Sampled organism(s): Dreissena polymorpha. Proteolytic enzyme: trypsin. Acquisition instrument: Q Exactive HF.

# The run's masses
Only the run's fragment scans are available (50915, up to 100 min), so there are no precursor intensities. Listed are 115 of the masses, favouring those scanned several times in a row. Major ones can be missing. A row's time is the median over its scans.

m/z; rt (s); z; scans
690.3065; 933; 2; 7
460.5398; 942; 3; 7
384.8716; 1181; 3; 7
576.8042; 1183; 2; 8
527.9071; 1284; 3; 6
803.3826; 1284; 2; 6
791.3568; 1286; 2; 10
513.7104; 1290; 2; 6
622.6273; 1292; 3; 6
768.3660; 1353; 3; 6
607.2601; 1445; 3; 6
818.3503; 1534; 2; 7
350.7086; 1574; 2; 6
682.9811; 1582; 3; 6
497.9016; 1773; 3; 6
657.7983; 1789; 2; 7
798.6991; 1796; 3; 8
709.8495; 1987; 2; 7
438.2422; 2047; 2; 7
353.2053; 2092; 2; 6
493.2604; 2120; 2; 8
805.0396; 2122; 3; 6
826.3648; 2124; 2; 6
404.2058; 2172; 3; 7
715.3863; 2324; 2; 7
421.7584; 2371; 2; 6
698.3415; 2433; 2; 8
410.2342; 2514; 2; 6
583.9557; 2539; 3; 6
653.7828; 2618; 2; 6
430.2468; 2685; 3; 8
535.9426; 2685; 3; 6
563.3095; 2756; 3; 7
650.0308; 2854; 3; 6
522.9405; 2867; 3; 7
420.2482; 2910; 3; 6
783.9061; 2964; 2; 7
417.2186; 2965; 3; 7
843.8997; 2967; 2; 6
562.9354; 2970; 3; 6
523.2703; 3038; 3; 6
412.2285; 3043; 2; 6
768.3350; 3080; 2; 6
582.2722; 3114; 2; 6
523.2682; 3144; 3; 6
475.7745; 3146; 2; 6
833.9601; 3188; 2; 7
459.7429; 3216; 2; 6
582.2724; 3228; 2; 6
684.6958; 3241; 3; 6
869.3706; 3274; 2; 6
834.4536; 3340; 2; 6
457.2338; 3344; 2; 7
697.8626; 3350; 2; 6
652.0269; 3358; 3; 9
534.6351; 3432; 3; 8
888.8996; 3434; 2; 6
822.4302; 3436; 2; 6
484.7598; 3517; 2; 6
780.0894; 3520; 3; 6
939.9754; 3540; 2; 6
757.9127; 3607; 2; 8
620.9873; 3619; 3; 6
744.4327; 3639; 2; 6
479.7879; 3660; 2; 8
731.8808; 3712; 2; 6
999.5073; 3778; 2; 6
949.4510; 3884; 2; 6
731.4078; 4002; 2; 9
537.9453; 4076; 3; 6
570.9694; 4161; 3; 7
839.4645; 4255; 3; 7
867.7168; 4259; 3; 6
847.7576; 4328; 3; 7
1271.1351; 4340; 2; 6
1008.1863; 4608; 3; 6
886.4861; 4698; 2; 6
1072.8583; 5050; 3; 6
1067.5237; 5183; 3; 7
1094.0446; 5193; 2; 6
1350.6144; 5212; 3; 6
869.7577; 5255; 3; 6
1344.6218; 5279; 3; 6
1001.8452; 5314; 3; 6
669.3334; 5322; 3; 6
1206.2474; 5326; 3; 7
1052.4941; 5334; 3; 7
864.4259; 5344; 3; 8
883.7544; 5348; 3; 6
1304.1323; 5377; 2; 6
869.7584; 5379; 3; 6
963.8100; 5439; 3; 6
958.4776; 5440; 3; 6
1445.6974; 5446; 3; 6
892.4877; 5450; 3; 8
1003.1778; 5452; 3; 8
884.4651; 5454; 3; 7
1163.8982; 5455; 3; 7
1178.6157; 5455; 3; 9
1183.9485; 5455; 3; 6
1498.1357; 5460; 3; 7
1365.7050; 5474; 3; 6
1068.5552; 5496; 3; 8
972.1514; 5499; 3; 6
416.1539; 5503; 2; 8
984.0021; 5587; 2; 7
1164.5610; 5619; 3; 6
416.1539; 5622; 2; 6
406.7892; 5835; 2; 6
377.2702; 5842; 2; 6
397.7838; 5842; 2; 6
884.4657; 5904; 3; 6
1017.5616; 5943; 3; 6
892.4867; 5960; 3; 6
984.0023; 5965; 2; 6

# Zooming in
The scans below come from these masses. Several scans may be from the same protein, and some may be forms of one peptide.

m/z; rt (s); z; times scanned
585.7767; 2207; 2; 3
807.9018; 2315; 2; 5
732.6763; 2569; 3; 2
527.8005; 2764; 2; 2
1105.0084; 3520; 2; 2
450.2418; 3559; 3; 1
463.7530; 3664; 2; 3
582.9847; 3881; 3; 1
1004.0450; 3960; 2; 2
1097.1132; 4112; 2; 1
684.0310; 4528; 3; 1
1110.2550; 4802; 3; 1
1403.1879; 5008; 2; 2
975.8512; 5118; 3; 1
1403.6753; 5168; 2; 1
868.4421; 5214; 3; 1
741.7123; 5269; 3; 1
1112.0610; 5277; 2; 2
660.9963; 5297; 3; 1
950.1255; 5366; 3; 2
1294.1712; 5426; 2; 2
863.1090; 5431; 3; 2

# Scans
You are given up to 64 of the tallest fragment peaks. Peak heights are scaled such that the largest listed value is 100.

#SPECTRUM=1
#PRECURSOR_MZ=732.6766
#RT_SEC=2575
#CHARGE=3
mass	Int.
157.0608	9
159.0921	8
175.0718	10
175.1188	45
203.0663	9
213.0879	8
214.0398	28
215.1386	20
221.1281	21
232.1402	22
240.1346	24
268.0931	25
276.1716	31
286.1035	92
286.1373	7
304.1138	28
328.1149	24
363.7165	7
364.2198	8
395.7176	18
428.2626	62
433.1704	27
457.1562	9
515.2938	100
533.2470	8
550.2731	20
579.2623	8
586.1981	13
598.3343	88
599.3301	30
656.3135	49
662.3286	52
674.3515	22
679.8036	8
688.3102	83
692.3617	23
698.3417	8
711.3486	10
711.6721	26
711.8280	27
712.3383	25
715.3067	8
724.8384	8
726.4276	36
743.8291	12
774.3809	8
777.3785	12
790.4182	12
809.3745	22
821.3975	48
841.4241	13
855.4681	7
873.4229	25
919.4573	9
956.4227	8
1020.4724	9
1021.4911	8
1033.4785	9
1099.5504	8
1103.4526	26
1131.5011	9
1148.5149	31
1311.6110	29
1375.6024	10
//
Peak identities: none made
Best candidate: none found

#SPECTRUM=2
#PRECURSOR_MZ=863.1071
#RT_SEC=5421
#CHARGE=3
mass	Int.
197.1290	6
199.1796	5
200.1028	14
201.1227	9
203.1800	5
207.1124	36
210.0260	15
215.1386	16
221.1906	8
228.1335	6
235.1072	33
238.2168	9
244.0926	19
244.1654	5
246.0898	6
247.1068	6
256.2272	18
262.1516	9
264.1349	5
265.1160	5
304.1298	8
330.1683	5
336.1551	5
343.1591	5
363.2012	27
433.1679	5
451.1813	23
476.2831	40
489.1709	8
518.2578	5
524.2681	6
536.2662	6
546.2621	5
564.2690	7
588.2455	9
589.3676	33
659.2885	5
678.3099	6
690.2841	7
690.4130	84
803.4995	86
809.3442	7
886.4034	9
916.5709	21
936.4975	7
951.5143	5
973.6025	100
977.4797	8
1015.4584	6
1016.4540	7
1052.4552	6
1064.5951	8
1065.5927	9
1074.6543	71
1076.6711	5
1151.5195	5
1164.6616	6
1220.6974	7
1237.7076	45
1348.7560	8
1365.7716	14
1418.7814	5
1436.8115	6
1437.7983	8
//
Peak identities:
262.15,y2 +SR
363.20,y3 +T
476.28,y4 +I
589.37,y5 +L
690.41,y6 +T
803.50,y7 +L
916.57,y8 +I
973.60,y9 +G
1074.65,y10 +T
1237.71,y11 +Y
1365.77,y12 +Q
1436.81,y13 +A
235.11,b2 +AY
336.16,b3 +T
451.18,b4 +D
564.27,b5 +I
678.31,b6 +N
809.34,b7 +M
1151.52,b10 +DQV
1220.70,y11-NH3
1348.76,y12-NH3
1418.78,y13-H2O
433.17,b4-H2O
546.26,b5-H2O
207.11,a2
197.13,internal LT-H2O
200.10,internal AQ
215.14,internal LT
228.13,internal IN
244.09,internal DQ
246.09,internal NM
247.11,internal YT-H2O
265.12,internal YT
330.17,internal TDI
343.16,internal DIN
Best candidate: AYTDINMDQVAQYTGILTLITSR (prob. 0.99)
Source protein: Uncharacterized protein (DPMN_187041, A0A9D4I8P9)

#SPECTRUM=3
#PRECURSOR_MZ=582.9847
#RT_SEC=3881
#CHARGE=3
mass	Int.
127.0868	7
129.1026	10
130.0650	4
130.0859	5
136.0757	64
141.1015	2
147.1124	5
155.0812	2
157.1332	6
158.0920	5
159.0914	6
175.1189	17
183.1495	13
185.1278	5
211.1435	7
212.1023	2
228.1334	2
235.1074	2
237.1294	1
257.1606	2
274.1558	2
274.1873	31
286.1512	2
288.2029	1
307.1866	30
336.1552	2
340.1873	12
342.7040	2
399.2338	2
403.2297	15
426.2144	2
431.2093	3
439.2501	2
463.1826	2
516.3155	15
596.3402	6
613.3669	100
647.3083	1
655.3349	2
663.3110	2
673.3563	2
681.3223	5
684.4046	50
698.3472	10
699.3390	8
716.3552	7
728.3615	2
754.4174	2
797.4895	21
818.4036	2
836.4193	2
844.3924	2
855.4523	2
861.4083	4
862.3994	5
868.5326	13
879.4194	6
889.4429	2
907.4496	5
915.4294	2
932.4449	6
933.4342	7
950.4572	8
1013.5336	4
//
Peak identities:
175.12,y1 +R
274.19,y2 +V
403.23,y3 +E
516.32,y4 +I
613.37,y5 +P
307.19,y5++
684.40,y6 +A
342.70,y6++
797.49,y7 +I
868.53,y8 +A
228.13,b3 +LGG
399.23,b4 +K(+43.01)
716.36,b7 +SET
879.42,b8 +Y
950.46,b9 +A
158.09,y1-NH3
257.16,y2-NH3
596.34,y5-NH3
698.35,b7-H2O
861.41,b8-H2O
862.40,b8-NH3
431.21,b8-H2O++
932.44,b9-H2O
933.43,b9-NH3
157.13,internal AI-CO
183.15,internal PI-CO
185.13,internal AI
211.14,internal PI
235.11,internal YA
286.15,internal GGK(+43.01)
336.16,internal TYA
340.19,internal PIE
136.08,immonium Y
Best candidate: LGGK(+43.01)SETYAIAPIEVR (prob. 0.90)
Source protein: Uncharacterized protein (DPMN_187041, A0A9D4I8P9)

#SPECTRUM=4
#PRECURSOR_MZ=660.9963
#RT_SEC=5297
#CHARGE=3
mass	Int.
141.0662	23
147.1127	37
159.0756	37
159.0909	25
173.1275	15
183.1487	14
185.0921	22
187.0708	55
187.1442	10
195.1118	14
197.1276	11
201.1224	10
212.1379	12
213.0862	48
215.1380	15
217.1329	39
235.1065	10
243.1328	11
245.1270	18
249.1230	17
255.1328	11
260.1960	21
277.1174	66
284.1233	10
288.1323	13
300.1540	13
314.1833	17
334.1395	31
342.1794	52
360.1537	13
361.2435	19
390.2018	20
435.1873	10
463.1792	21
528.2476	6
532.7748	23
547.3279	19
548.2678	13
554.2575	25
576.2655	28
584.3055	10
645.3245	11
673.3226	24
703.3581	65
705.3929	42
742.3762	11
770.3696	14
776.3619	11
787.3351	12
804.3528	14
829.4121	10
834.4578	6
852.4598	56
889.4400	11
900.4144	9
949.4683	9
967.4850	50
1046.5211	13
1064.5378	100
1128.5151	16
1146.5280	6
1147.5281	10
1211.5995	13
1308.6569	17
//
Peak identities:
147.11,y1 +K
260.20,y2 +I
361.24,y3 +T
547.33,y4 +W
705.39,y6 +GT
852.46,y7 +F
967.49,y8 +D
1064.54,y9 +P
532.77,y9++
1211.60,y10 +F
1308.66,y11 +P
703.36,y12++ +P
187.07,b2 +GE
334.14,b3 +F
463.18,b4 +E
576.27,b5 +L
673.32,b6 +P
770.37,b7 +P
949.47,y8-H2O
1046.52,y9-H2O
889.44,y15-NH3++
159.08,a2
435.19,a4
548.27,a5
645.32,a6
742.38,a7
185.09,internal PD-CO
187.14,internal TI-CO
195.11,internal PP
197.13,internal TI-H2O
213.09,internal PD
215.14,internal TI
217.13,internal PF-CO
243.13,internal EL
245.13,internal PF
249.12,internal EF-CO
277.12,internal EF
288.13,internal TW
342.18,internal PPF
360.15,internal FPD
390.20,internal FEL
554.26,internal PPFPD
159.09,immonium W
Best candidate: GEFELPPFPDFGTWTIK (prob. 0.99)
Source protein: Uncharacterized protein (DPMN_187041, A0A9D4I8P9)

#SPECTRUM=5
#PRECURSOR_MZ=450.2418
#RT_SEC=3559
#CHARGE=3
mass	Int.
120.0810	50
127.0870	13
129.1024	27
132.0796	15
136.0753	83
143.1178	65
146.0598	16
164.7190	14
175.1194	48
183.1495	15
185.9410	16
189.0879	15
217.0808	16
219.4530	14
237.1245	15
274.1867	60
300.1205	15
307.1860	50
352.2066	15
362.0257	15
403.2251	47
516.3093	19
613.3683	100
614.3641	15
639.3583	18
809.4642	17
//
Relative to scan 3, this peptide measures about 398.23 Da lighter. Shared peaks include scan 3's y1, y2, y3, y4, y5 and y5++.
Peak identities:
175.12,y1 +R
274.19,y2 +V
403.23,y3 +E
516.31,y4 +I
613.37,y5 +P
307.19,y5++
217.08,b2 +SE
300.12,b3-H2O
189.09,a2
136.08,immonium Y
Best candidate: SETYAIAPIEVR (prob. 0.99)
Source protein: Uncharacterized protein (DPMN_187041, A0A9D4I8P9)

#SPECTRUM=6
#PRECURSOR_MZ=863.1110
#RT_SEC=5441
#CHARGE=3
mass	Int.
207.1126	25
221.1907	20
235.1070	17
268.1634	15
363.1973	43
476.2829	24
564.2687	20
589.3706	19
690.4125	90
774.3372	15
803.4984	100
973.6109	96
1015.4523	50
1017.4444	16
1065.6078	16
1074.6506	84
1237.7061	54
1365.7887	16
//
Same precursor as scan 2 and at about the same time. Recurring here: that scan's y4, y5, y6, y7, y9, y10, y11 and y12.
Peak identities:
363.20,y3 +TSR
476.28,y4 +I
589.37,y5 +L
690.41,y6 +T
803.50,y7 +L
973.61,y9 +GI
1074.65,y10 +T
1237.71,y11 +Y
1365.79,y12 +Q
235.11,b2 +AY
564.27,b5 +TDI
207.11,a2
Best candidate: AYTDINMDQVAQYTGILTLITSR (prob. 0.99)
Source protein: Uncharacterized protein (DPMN_187041, A0A9D4I8P9)

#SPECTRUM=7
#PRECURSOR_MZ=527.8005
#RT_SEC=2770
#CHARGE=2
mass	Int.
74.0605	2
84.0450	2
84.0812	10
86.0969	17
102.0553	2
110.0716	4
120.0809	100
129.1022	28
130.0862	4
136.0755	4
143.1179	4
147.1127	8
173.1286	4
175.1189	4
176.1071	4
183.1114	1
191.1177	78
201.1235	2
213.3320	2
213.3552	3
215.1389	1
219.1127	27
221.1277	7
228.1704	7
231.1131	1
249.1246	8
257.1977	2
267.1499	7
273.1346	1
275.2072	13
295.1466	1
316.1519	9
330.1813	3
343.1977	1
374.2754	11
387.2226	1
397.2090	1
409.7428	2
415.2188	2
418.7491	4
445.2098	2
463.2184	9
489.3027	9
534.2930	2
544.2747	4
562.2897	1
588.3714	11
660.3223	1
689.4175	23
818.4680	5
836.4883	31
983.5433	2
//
Peak identities:
147.11,y1 +K
275.21,y2 +K
374.28,y3 +V
489.30,y4 +D
588.37,y5 +V
689.42,y6 +T
836.49,y7 +F
418.75,y7++
219.11,b2 +AF
129.10,y1-H2O
130.09,y1-NH3
257.20,y2-H2O
409.74,y7-H2O++
191.12,a2
173.13,internal TV-CO
183.11,internal TV-H2O
201.12,internal TV
221.13,internal FT-CO
228.17,internal VK
231.11,internal FT-H2O
249.12,internal FT
267.15,internal FF-CO
295.15,internal FF
316.15,internal TVD
343.20,internal DVK
415.22,internal TVDV
463.22,internal FTVD
74.06,immonium T
84.08,immonium K-NH3
120.08,immonium F
Best candidate: AFFTVDVKK (prob. 0.99)
Source protein: Uncharacterized protein (DPMN_187041, A0A9D4I8P9)

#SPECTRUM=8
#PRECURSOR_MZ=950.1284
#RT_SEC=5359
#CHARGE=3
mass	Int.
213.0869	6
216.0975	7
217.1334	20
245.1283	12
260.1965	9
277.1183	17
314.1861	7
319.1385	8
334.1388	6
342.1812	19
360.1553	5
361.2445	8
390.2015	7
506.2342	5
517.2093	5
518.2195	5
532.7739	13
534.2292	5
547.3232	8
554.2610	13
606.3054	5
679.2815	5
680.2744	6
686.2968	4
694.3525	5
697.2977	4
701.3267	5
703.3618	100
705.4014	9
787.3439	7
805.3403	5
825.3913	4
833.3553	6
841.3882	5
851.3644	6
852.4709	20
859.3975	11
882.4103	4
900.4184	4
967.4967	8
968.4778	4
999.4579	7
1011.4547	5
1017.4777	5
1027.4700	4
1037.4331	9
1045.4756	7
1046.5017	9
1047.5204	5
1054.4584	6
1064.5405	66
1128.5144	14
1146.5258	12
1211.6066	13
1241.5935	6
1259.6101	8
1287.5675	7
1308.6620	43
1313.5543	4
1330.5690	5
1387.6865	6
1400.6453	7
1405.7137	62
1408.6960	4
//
Peak identities: none made
Best candidate: unidentified

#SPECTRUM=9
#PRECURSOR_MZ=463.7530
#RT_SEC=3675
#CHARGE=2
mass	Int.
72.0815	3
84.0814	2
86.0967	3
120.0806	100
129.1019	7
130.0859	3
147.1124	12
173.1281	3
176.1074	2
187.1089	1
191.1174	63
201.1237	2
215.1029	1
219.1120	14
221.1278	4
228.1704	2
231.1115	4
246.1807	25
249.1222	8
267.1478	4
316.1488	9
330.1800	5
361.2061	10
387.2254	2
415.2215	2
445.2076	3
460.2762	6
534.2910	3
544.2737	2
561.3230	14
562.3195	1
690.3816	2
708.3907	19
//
Compared with scan 7, the neutral mass is about 128.10 Da lighter. Recurring here: scan 7's b2 and y1. Shifted by that mass: scan 7's y3 to 246.18 (y2 here), y4 to 361.21 (y3 here), y5 to 460.28 (y4 here), y6 to 561.32 (y5 here), y7 to 708.39 (y6 here).
Peak identities:
147.11,y1 +K
246.18,y2 +V
361.21,y3 +D
460.28,y4 +V
561.32,y5 +T
708.39,y6 +F
219.11,b2 +AF
129.10,y1-H2O
130.09,y1-NH3
228.17,y2-H2O
690.38,y6-H2O
191.12,a2
173.13,internal TV-CO
187.11,internal VD-CO
201.12,internal TV
215.10,internal VD
221.13,internal FT-CO
231.11,internal FT-H2O
249.12,internal FT
316.15,internal TVD
72.08,immonium V
84.08,immonium K-NH3
120.08,immonium F
Best candidate: AFFTVDVK (prob. 0.99)
Source protein: Uncharacterized protein (DPMN_187041, A0A9D4I8P9)

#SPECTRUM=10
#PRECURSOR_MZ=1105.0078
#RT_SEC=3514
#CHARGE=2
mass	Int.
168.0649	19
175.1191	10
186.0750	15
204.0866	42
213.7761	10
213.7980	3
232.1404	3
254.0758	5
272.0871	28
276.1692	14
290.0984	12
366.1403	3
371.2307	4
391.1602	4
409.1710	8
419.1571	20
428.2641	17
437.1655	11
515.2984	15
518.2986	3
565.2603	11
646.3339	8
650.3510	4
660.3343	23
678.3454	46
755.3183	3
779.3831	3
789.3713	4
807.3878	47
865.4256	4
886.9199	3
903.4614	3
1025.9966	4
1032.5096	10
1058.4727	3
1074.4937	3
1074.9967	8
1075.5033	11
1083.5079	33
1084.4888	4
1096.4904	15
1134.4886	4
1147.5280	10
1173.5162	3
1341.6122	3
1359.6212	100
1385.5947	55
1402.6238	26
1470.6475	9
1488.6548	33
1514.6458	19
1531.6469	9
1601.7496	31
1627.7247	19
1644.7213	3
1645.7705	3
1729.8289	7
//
Peak identities: none made
Best candidate: none found

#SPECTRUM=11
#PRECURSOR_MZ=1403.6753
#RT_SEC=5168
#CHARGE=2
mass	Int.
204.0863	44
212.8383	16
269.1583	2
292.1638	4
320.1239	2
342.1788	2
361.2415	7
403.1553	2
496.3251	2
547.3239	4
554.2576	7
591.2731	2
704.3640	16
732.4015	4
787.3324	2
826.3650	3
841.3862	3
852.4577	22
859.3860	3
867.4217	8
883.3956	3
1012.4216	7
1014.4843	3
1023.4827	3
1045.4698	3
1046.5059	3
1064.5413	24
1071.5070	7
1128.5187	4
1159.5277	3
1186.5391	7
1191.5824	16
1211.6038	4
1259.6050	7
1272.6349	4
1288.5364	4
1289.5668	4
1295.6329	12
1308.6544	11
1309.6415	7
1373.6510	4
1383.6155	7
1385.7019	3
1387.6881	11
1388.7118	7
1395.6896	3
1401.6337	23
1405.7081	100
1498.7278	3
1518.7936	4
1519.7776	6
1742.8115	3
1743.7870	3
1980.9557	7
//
Against scan 4, the neutral mass is about 825.37 Da heavier. The peaks in common include that scan's y3, y4, y7, y9, y10 and y11. Shifted by that mass: scan 4's b2 to 1012.42 (b9 here), b3 to 1159.53 (b10 here), b4 to 1288.54 (b11 here), b5 to 1401.63 (b12 here).
Peak identities:
361.24,y3 +TIK
547.32,y4 +W
852.46,y7 +FGT
1064.54,y9 +PD
1211.60,y10 +F
1308.65,y11 +P
1405.71,y12 +P
1518.79,y13 +L
1980.96,y17
1295.63,y22++
826.37,b7
883.40,b8 +G
1012.42,b9 +E
1159.53,b10 +F
1288.54,b11 +E
1401.63,b12 +L
1742.81,b15 +PPF
1387.69,y12-H2O
1388.71,y12-NH3
1046.51,y18-NH3++
1383.62,b12-H2O
292.16,internal YK
320.12,internal DFG
342.18,internal PPF
554.26,internal PPFPD
Best candidate: SQ(+0.98)NGFYKGEFELPPFPDFGTWTIK (prob. 0.55); alternatively SQN(+0.98)GFYKGEFELPPFPDFGTWTIK (prob. 0.40)
Source protein: Uncharacterized protein (DPMN_187041, A0A9D4I8P9)

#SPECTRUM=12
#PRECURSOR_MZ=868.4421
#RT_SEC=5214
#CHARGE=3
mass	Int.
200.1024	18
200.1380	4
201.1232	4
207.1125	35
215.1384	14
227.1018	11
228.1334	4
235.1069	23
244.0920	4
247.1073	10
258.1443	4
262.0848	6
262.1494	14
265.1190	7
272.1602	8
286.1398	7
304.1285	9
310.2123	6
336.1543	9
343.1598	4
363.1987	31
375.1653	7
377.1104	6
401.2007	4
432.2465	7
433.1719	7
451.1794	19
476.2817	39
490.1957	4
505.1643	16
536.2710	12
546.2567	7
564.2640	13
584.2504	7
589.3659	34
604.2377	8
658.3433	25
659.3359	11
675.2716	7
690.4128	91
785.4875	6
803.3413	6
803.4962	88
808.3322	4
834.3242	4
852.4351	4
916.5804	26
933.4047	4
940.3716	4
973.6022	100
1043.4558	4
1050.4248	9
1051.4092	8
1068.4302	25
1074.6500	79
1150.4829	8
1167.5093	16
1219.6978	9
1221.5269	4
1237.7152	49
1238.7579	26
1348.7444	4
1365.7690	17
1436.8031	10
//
Relative to scan 6, the neutral mass is about 15.99 Da heavier. Recurring here: scan 6's y4, y5, y6, y7, y9, y10, y11 and y12.
Peak identities:
262.15,y2 +SR
363.20,y3 +T
476.28,y4 +I
589.37,y5 +L
690.41,y6 +T
803.50,y7 +L
916.58,y8 +I
973.60,y9 +G
1074.65,y10 +T
1237.72,y11 +Y
1365.77,y12 +Q
1436.80,y13 +A
235.11,b2 +AY
336.15,b3 +T
451.18,b4 +D
564.26,b5 +I
940.37,b8 +NM(+15.99)D
1068.43,b9 +Q
785.49,y7-H2O
1219.70,y11-H2O
1348.74,y12-NH3
433.17,b4-H2O
546.26,b5-H2O
1050.42,b9-H2O
1051.41,b9-NH3
207.11,a2
536.27,a5
200.10,internal AQ
200.14,internal IN-CO
215.14,internal LT
228.13,internal IN
244.09,internal DQ
247.11,internal YT-H2O
262.08,internal NM(+15.99)
265.12,internal YT
272.16,internal TGI
343.16,internal DIN
377.11,internal NM(+15.99)D
490.20,internal DINM(+15.99)
Best candidate: AYTDINM(+15.99)DQVAQYTGILTLITSR (prob. 0.99)
Source protein: Uncharacterized protein (DPMN_187041, A0A9D4I8P9)

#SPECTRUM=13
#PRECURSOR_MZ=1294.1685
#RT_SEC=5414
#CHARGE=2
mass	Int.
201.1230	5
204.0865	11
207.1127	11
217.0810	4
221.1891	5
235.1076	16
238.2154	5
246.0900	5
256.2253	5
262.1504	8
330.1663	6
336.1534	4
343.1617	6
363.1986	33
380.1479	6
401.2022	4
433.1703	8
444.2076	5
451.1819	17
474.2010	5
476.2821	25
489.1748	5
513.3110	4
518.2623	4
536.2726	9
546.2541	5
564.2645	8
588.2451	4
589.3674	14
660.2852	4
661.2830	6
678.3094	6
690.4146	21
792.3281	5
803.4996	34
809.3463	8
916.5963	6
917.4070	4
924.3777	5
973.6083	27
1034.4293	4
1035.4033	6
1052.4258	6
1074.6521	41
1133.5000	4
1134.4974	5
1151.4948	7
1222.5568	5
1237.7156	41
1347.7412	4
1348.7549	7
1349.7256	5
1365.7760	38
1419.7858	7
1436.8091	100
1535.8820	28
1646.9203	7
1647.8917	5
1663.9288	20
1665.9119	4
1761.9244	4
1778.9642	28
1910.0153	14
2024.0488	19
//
The same neutral mass as scan 6, at another charge and at about the same time. Shared peaks include that scan's y4, y5, y6, y7, y9, y10, y11 and y12.
Peak identities:
262.15,y2 +SR
363.20,y3 +T
476.28,y4 +I
589.37,y5 +L
690.41,y6 +T
803.50,y7 +L
973.61,y9 +GI
1074.65,y10 +T
1237.72,y11 +Y
1365.78,y12 +Q
1436.81,y13 +A
1535.88,y14 +V
1663.93,y15 +Q
1778.96,y16 +D
1910.02,y17 +M
2024.05,y18 +N
235.11,b2 +AY
336.15,b3 +T
451.18,b4 +D
564.26,b5 +I
678.31,b6 +N
809.35,b7 +M
924.38,b8 +D
1052.43,b9 +Q
1151.49,b10 +V
1348.75,y12-NH3
1419.79,y13-NH3
1646.92,y15-NH3
1761.92,y16-NH3
433.17,b4-H2O
546.25,b5-H2O
661.28,b6-NH3
792.33,b7-NH3
1034.43,b9-H2O
1035.40,b9-NH3
1133.50,b10-H2O
207.11,a2
536.27,a5
217.08,internal TD
246.09,internal NM
330.17,internal TDI
343.16,internal DIN
380.15,internal YTD
444.21,internal TDIN
474.20,internal DINM
489.17,internal NMDQ
1134.50,b10-H2O M+1
Best candidate: AYTDINMDQVAQYTGILTLITSR (prob. 0.90)
Source protein: Uncharacterized protein (DPMN_187041, A0A9D4I8P9)

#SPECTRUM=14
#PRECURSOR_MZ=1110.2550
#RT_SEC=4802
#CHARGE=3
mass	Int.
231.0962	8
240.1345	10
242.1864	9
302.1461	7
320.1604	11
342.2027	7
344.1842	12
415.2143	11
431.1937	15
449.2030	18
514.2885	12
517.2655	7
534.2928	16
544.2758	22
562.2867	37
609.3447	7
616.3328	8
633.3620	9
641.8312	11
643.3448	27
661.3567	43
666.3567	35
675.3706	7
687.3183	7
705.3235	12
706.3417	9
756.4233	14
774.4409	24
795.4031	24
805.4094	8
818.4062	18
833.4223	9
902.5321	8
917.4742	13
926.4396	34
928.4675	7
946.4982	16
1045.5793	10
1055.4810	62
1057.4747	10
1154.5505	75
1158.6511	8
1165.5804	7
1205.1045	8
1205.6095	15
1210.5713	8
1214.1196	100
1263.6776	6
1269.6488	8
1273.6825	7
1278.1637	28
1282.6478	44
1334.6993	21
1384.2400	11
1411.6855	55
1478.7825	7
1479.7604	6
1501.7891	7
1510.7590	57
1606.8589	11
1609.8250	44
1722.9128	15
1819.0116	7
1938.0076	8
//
Peak identities:
666.36,y6
795.40,y7 +E
926.44,y8 +M
1055.48,y9 +E
1154.55,y10 +V
1282.65,y11 +K
641.83,y11++
1411.69,y12 +E
706.34,y12++
1510.76,y13 +V
1609.83,y14 +V
805.41,y14++
1722.91,y15 +I
1938.01,y17 +SQ
1165.58,y21++
1214.12,y22++ +P
1278.16,y23++ +K
1334.70,y24++ +L
1384.24,y25++ +V
320.16,b3 +FAT
449.20,b4 +E
562.29,b5 +L
661.36,b6 +V
774.44,b7 +L
902.53,b8 +K
1478.78,b14
1606.86,b15 +Q
1819.01,b17 +IV
917.47,y16-NH3++
1205.10,y22-H2O++
1205.61,y22-NH3++
1269.65,y23-NH3++
302.15,b3-H2O
431.19,b4-H2O
544.28,b5-H2O
643.34,b6-H2O
756.42,b7-H2O
534.29,a5
633.36,a6
231.10,internal TE
242.19,internal LK
342.20,internal ELV
344.18,internal TEL
Best candidate: FATELVLKPYTGASQIVVEKVEMEGSSFIR (prob. 0.99)
Source protein: Uncharacterized protein (DPMN_187041, A0A9D4I8P9)

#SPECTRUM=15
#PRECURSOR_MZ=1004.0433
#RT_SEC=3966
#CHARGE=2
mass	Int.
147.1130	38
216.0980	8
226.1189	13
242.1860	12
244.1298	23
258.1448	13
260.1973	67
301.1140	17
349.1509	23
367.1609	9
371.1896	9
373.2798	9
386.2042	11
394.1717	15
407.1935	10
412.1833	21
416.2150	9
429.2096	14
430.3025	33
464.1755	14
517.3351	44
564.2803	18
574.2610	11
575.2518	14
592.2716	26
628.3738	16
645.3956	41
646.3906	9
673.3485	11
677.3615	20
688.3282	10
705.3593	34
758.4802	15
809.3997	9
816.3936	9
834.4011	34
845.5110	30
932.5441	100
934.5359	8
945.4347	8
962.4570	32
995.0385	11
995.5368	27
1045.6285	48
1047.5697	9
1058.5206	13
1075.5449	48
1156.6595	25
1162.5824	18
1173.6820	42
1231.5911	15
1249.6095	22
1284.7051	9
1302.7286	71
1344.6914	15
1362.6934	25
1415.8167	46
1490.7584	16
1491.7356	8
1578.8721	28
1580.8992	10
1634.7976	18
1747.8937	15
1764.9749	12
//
Peak identities:
147.11,y1 +K
260.20,y2 +I
373.28,y3 +I
430.30,y4 +G
517.34,y5 +S
645.40,y6 +Q
758.48,y7 +I
845.51,y8 +S
932.54,y9 +S
1045.63,y10 +I
1173.68,y11 +Q
1302.73,y12 +E
1415.82,y13 +L
1578.87,y14 +Y
244.13,b2 +KD
429.21,b4 +GQ
592.27,b5 +Y
705.36,b6 +L
834.40,b7 +E
962.46,b8 +Q
1075.54,b9 +I
1162.58,b10 +S
1249.61,b11 +S
1362.69,b12 +I
1490.76,b13 +Q
1634.80,b15 +SG
1747.89,b16 +I
242.19,y2-H2O
628.37,y6-NH3
1156.66,y11-NH3
226.12,b2-H2O
412.18,b4-NH3
574.26,b5-H2O
575.25,b5-NH3
688.33,b6-NH3
816.39,b7-H2O
945.43,b8-NH3
1058.52,b9-NH3
1231.59,b11-H2O
1344.69,b12-H2O
809.40,b15-NH3++
564.28,a5
677.36,a6
995.04,p-H2O++
995.54,p-NH3++
216.10,internal QS
258.14,internal SGI
301.11,internal DGQ
349.15,internal GQY
386.20,internal IQSG
416.22,internal QISS
464.18,internal DGQY
Best candidate: KDGQYLEQISSIQSGIIK (prob. 0.99)
Source protein: Uncharacterized protein (DPMN_187041, A0A9D4I8P9)

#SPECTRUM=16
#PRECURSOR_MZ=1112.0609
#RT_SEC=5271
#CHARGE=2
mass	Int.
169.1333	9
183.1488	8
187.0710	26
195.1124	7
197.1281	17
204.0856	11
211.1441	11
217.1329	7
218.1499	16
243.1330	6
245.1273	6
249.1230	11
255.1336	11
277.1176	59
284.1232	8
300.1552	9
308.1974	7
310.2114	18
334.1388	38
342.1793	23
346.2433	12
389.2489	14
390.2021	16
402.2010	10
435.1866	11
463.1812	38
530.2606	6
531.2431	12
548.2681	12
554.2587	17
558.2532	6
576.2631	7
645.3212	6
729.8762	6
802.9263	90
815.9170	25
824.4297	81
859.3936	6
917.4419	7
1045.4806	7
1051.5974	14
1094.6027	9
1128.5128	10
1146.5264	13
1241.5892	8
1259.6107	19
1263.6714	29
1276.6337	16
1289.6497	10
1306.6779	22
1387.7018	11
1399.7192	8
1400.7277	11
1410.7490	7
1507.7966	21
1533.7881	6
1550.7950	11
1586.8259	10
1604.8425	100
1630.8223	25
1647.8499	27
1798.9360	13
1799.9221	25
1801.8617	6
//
Against scan 4, this peptide measures about 242.14 Da heavier. The peaks in common include scan 4's b2, b3, b4 and b5. Shifted by that mass, divided by the ion's charge: scan 4's y1 to 389.25 (y3 here), y7 to 1094.60 (y9 here), y9 to 1306.68 (y11 here), y11 to 1550.80 (y13 here), y12++ to 824.43 (y14++ here).
Peak identities:
218.15,y2 +AK
389.25,y3 +K(+43.01)
1094.60,y9
1306.68,y11 +PD
1550.80,y13 +PF
1647.85,y14 +P
824.43,y14++
187.07,b2 +GE
334.14,b3 +F
463.18,b4 +E
576.26,b5 +L
917.44,b8 +PPF
1289.65,y11-NH3
1630.82,y14-NH3
815.92,y14-NH3++
558.25,b5-H2O
435.19,a4
548.27,a5
308.20,internal LPP
342.18,internal PPF
390.20,internal FEL
554.26,internal PPFPD
Best candidate: GEFELPPFPDFGTWTIK(+43.01)AK (prob. 0.80); alternatively other (prob. 0.20)
Source protein: Uncharacterized protein (DPMN_187041, A0A9D4I8P9), if the peptide is right

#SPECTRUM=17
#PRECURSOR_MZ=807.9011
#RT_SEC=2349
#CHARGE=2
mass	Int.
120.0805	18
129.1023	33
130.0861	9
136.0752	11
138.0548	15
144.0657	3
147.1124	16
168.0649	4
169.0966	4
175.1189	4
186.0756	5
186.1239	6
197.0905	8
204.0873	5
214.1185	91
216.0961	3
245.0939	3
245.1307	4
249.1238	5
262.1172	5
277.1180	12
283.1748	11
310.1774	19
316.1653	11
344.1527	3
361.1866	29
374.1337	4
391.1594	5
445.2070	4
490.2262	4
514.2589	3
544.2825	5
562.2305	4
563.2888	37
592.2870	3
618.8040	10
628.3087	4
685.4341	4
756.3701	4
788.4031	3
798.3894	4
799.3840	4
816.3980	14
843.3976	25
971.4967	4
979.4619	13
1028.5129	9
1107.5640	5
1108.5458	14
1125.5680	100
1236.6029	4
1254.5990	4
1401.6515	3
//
Peak identities:
147.11,y1 +K
310.18,y2 +Y
514.26,y4 +GF
628.31,y5 +N
756.37,y6 +Q
843.40,y7 +S
971.50,y8 +K
1028.51,y9 +G
1125.57,y10 +P
563.29,y10++
1254.60,y11 +E
214.12,b2 +VN
361.19,b3 +F
490.23,b4 +E
129.10,y1-H2O
130.09,y1-NH3
1107.56,y10-H2O
1108.55,y10-NH3
1236.60,y11-H2O
618.80,y11-H2O++
197.09,b2-NH3
186.12,a2
799.38,p-NH3++
216.10,internal SQ
249.12,internal FE-CO
262.12,internal NF
277.12,internal FE
283.17,internal PGK
391.16,internal NFE
120.08,immonium F
136.08,immonium Y
Best candidate: VNFEPGKSQNGFYK (prob. 0.99)
Source protein: Uncharacterized protein (DPMN_187041, A0A9D4I8P9)

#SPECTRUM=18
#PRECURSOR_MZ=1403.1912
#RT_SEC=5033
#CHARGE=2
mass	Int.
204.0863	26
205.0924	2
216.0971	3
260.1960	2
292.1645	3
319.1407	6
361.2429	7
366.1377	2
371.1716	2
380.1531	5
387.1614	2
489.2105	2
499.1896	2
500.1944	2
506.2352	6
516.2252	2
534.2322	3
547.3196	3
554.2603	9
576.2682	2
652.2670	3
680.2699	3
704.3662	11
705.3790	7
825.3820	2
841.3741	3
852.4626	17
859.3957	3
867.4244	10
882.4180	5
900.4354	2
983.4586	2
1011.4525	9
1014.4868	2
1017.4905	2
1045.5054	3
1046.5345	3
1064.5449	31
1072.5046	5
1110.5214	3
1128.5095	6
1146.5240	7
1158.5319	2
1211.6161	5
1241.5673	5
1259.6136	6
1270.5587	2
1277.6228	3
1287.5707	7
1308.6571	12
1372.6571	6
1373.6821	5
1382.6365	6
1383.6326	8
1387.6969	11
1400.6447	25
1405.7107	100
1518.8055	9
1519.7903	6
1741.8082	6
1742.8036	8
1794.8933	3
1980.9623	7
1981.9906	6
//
Relative to scan 4, this peptide measures about 824.40 Da heavier. Shared peaks include that scan's y2, y3, y4, y6, y7, y9, y10 and y11. Moved by the same mass: that scan's b2 to 1011.45 (b9 here), b3 to 1158.53 (b10 here), b4 to 1287.57 (b11 here), b5 to 1400.64 (b12 here).
Peak identities:
260.20,y2 +IK
361.24,y3 +T
547.32,y4 +W
705.38,y6 +GT
852.46,y7 +F
1064.54,y9 +PD
1211.62,y10 +F
1308.66,y11 +P
1405.71,y12 +P
1518.81,y13 +L
1794.89,y15 +FE
1980.96,y17 +GE
216.10,b2 +SQ
387.16,b4 +NG
534.23,b5 +F
825.38,b7 +YK
882.42,b8 +G
1011.45,b9 +E
1158.53,b10 +F
1287.57,b11 +E
1400.64,b12 +L
1741.81,b15 +PPF
1046.53,y9-H2O
1387.70,y12-H2O
516.23,b5-H2O
680.27,b6-NH3
1270.56,b11-NH3
1382.64,b12-H2O
1383.63,b12-NH3
506.24,a5
983.46,a9
1372.66,a12
292.16,internal YK
319.14,internal NGF
554.26,internal PPFPD
1742.80,b15 M+1
Best candidate: SQNGFYKGEFELPPFPDFGTWTIK (prob. 0.90)
Source protein: Uncharacterized protein (DPMN_187041, A0A9D4I8P9)

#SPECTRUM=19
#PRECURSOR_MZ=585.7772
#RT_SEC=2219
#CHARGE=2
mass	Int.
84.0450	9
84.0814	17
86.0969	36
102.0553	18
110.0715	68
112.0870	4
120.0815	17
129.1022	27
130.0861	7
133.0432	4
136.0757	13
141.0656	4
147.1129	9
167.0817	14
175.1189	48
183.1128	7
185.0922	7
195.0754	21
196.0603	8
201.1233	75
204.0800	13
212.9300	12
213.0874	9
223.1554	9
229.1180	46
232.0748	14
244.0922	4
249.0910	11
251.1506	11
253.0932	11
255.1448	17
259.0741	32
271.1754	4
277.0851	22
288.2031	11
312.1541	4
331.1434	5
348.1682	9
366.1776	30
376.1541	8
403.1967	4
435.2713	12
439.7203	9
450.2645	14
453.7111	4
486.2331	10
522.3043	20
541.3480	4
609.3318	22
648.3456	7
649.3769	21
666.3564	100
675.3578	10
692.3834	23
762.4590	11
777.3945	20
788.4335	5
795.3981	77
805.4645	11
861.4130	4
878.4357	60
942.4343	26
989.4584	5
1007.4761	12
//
Peak identities:
175.12,y1 +R
288.20,y2 +I
435.27,y3 +F
522.30,y4 +S
609.33,y5 +S
666.36,y6 +G
795.40,y7 +E
942.43,y8 +M(+15.99)
229.12,b2 +VE
376.15,b3 +M(+15.99)
271.18,y2-NH3
648.35,y6-H2O
777.39,y7-H2O
878.44,y8-CH4SO
1007.48,y9-CH4SO
312.15,b3-CH4SO
201.12,a2
249.09,internal EM(+15.99)-CO
259.07,internal EM(+15.99)-H2O
277.09,internal EM(+15.99)
84.05,immonium E-H2O
86.10,immonium L/I
102.06,immonium E
112.09,immonium R-NH3
120.08,immonium F
Best candidate: VEM(+15.99)EGSSFIR (prob. 0.99)
Source protein: Uncharacterized protein (DPMN_187041, A0A9D4I8P9)

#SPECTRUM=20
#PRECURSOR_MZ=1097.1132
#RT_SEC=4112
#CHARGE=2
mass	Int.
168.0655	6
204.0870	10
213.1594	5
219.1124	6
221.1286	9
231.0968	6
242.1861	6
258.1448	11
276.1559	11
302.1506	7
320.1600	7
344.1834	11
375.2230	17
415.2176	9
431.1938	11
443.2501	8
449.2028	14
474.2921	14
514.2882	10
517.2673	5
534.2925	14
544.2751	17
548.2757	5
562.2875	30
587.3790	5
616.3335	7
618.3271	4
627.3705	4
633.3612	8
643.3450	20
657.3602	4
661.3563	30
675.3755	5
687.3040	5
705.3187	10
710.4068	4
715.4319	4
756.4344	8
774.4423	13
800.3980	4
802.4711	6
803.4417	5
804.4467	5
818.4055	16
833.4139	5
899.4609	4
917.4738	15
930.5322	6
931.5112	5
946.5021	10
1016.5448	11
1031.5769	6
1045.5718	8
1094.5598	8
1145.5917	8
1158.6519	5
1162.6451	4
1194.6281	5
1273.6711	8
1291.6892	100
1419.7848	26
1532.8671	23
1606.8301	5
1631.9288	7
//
Compared with scan 14, this peptide measures about 1135.53 Da lighter. The peaks in common include scan 14's b3, b4, b5, b6, b7 and b15. Shifted by that mass: that scan's y12 to 276.16 (y2 here), y13 to 375.22 (y3 here), y14 to 474.29 (y4 here), y15 to 587.38 (y5 here), y17 to 802.47 (y7 here).
Peak identities:
276.16,y2 +EK
375.22,y3 +V
474.29,y4 +V
587.38,y5 +I
715.43,y6 +Q
802.47,y7 +S
930.53,y9 +GA
1031.58,y10 +T
1194.63,y11 +Y
1291.69,y12 +P
1419.78,y13 +K
710.41,y13++
1532.87,y14 +L
1631.93,y15 +V
219.11,b2 +FA
320.16,b3 +T
449.20,b4 +E
562.29,b5 +L
661.36,b6 +V
774.44,b7 +L
1162.65,b10 +KPY
1606.83,b15
258.14,y2-H2O
1273.67,y12-H2O
302.15,b3-H2O
431.19,b4-H2O
544.28,b5-H2O
643.35,b6-H2O
756.43,b7-H2O
534.29,a5
633.36,a6
213.16,internal LV
231.10,internal TE
242.19,internal LK
344.18,internal TEL
415.22,internal ATEL
443.25,internal TELV
Best candidate: FATELVLKPYTGASQIVVEK (prob. 0.99)
Source protein: Uncharacterized protein (DPMN_187041, A0A9D4I8P9)

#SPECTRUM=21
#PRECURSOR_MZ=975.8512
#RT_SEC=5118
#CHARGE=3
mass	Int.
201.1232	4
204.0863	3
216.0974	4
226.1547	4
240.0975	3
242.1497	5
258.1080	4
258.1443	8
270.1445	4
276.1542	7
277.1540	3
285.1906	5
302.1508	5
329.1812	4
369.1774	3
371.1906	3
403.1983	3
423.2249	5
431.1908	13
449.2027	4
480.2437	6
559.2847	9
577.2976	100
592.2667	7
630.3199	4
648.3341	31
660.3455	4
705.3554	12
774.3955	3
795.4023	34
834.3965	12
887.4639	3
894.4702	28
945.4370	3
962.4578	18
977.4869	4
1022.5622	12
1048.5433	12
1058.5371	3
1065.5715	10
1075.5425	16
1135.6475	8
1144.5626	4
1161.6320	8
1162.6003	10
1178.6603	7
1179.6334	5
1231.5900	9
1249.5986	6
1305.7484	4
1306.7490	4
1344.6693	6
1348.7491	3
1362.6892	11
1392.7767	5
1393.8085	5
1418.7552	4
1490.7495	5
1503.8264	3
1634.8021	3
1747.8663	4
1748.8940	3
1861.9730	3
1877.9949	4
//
Against scan 15, this peptide measures about 918.46 Da heavier. The peaks in common include scan 15's b7, b8, b9, b11, b12, b13, b15 and b16. Shifted by that mass: that scan's y1 to 1065.57 (y9 here), y2 to 1178.66 (y10 here), y4 to 1348.75 (y12 here).
Peak identities:
276.15,y2 +EK
423.22,y3 +F
480.24,y4 +G
577.30,y5 +P
648.33,y6 +A
795.40,y7 +F
894.47,y8 +V
1065.57,y9 +K(+43.01)
1178.66,y10 +I
1348.75,y12 +GI
592.27,b5
705.36,b6 +L
834.40,b7 +E
962.46,b8 +Q
1075.54,b9 +I
1249.60,b11 +SS
1362.69,b12 +I
1490.75,b13 +Q
1634.80,b15 +SG
1747.87,b16 +I
258.14,y2-H2O
559.28,y5-H2O
630.32,y6-H2O
1048.54,y9-NH3
1161.63,y10-NH3
1418.76,y13-NH3
945.44,b8-NH3
1144.56,b10-H2O
1231.59,b11-H2O
1344.67,b12-H2O
201.12,internal IS
216.10,internal QS
240.10,internal EQ-H2O
242.15,internal QI
258.11,internal EQ
277.15,internal YL
285.19,internal IK(+43.01)
302.15,internal PGF
329.18,internal QIS
371.19,internal LEQ
431.19,internal PGFE
Best candidate: KDGQYLEQISSIQSGIIK(+43.01)VFAPGFEK (prob. 0.90)
Source protein: Uncharacterized protein (DPMN_187041, A0A9D4I8P9)

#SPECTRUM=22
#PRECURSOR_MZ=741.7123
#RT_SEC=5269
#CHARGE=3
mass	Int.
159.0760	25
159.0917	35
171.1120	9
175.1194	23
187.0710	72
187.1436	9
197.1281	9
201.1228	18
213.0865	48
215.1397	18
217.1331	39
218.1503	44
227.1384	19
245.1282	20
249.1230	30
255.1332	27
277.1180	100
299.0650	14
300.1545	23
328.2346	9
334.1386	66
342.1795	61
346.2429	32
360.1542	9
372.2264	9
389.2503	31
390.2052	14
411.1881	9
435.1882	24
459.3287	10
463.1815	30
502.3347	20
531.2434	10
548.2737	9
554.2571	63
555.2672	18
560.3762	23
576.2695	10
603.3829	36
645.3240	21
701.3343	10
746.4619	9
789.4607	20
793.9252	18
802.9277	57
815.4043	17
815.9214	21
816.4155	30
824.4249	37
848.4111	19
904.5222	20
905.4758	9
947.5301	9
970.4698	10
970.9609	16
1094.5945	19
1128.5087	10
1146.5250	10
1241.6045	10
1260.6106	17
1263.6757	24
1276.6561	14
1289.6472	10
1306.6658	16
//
Relative to scan 4, the neutral mass is about 242.15 Da heavier. Shared peaks include scan 4's b2, b3, b4 and b5. Moved by the same mass: that scan's y1 to 389.25 (y3 here), y2 to 502.33 (y4 here), y3 to 603.38 (y5 here), y4 to 789.46 (y6 here), y6 to 947.53 (y8 here).
Peak identities:
218.15,y2 +AK
389.25,y3 +K(+43.01)
502.33,y4 +I
603.38,y5 +T
789.46,y6 +W
947.53,y8 +GT
1094.59,y9 +F
1306.67,y11 +PD
824.42,y14++ +PPF
187.07,b2 +GE
334.14,b3 +F
463.18,b4 +E
576.27,b5 +L
201.12,y2-NH3
372.23,y3-NH3
1289.65,y11-NH3
645.32,y11-NH3++
815.92,y14-NH3++
159.08,a2
435.19,a4
548.27,a5
342.18,internal PPF
360.15,internal FPD
554.26,internal PPFPD
159.09,immonium W
Best candidate: GEFELPPFPDFGTWTIK(+43.01)AK (prob. 0.85); alternatively other (prob. 0.15)
Source protein: Uncharacterized protein (DPMN_187041, A0A9D4I8P9)

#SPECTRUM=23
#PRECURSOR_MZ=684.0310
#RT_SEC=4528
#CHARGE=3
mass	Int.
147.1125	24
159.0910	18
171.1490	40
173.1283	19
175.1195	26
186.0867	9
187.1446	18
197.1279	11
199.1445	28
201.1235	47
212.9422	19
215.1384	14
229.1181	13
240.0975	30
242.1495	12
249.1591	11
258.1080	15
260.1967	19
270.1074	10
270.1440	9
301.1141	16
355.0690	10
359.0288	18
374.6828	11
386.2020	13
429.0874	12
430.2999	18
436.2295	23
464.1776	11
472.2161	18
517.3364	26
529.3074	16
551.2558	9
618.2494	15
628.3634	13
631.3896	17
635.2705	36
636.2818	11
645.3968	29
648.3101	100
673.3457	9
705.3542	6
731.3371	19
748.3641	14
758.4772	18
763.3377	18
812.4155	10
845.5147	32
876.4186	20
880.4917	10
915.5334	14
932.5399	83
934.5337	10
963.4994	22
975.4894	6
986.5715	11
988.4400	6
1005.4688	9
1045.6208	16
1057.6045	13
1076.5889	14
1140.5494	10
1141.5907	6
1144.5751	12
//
Compared with scan 15, this peptide measures about 43.00 Da heavier. Recurring here: scan 15's y2, y4, y5, y6, y7, y8, y9 and y10. Moved by the same mass: scan 15's b4 to 472.22, b5 to 635.27, b6 to 748.36, b8 to 1005.47.
Peak identities:
147.11,y1 +K
260.20,y2 +I
187.14,y3++ +I
430.30,y4 +G
517.34,y5 +S
645.40,y6 +Q
758.48,y7 +I
845.51,y8 +S
932.54,y9 +S
1045.62,y10 +I
472.22,b4
635.27,b5 +Y
748.36,b6 +L
374.68,b6++
1005.47,b8 +EQ
628.36,y6-NH3
270.11,b2-NH3
618.25,b5-NH3
731.34,b6-NH3
988.44,b8-NH3
551.26,b9-NH3++
301.11,internal DGQ
386.20,internal IQSG
464.18,internal DGQY
Best candidate: (+43.01)-KDGQYLEQISSIQSGIIK (prob. 0.65); alternatively K(+43.01)DGQYLEQISSIQSGIIK (prob. 0.20)
Source protein: Uncharacterized protein (DPMN_187041, A0A9D4I8P9)

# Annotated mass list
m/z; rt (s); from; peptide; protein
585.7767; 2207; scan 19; VEM(+15.99)EGSSFIR; Uncharacterized protein (A0A9D4I8P9)
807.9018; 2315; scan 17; VNFEPGKSQNGFYK; Uncharacterized protein (A0A9D4I8P9)
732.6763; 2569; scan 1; not assigned; -
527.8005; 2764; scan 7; AFFTVDVKK; Uncharacterized protein (A0A9D4I8P9)
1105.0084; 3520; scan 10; not assigned; -
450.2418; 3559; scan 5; SETYAIAPIEVR; Uncharacterized protein (A0A9D4I8P9)
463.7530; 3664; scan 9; AFFTVDVK; Uncharacterized protein (A0A9D4I8P9)
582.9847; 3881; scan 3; LGGK(+43.01)SETYAIAPIEVR; Uncharacterized protein (A0A9D4I8P9)
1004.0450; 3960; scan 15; KDGQYLEQISSIQSGIIK; Uncharacterized protein (A0A9D4I8P9)
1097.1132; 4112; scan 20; FATELVLKPYTGASQIVVEK; Uncharacterized protein (A0A9D4I8P9)
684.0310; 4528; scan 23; (+43.01)-KDGQYLEQISSIQSGIIK (site uncertain); Uncharacterized protein (A0A9D4I8P9)
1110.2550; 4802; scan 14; FATELVLKPYTGASQIVVEKVEMEGSSFIR; Uncharacterized protein (A0A9D4I8P9)
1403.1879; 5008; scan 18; SQNGFYKGEFELPPFPDFGTWTIK; Uncharacterized protein (A0A9D4I8P9)
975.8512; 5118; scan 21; KDGQYLEQISSIQSGIIK(+43.01)VFAPGFEK; Uncharacterized protein (A0A9D4I8P9)
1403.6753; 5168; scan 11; SQ(+0.98)NGFYKGEFELPPFPDFGTWTIK (site uncertain); Uncharacterized protein (A0A9D4I8P9)
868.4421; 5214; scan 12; AYTDINM(+15.99)DQVAQYTGILTLITSR; Uncharacterized protein (A0A9D4I8P9)
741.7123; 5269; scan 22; GEFELPPFPDFGTWTIK(+43.01)AK; Uncharacterized protein (A0A9D4I8P9)
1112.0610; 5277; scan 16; GEFELPPFPDFGTWTIK(+43.01)AK (uncertain); Uncharacterized protein (A0A9D4I8P9), if the peptide is right
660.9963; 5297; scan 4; GEFELPPFPDFGTWTIK; Uncharacterized protein (A0A9D4I8P9)
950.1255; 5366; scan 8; not assigned; -
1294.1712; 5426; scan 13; AYTDINMDQVAQYTGILTLITSR; Uncharacterized protein (A0A9D4I8P9)
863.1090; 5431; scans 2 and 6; AYTDINMDQVAQYTGILTLITSR; Uncharacterized protein (A0A9D4I8P9)

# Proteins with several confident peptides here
- Scans 2, 3, 4, 5, 6, 7, 9, 11, 12, 13, 14, 15, 17, 18, 19, 20, 21, 22 and 23: 14 peptides of Uncharacterized protein (DPMN_187041, A0A9D4I8P9). These scans cover residues 180-228, 304-312 and 407-485 of its 896 residues. Scan 16 may belong here too.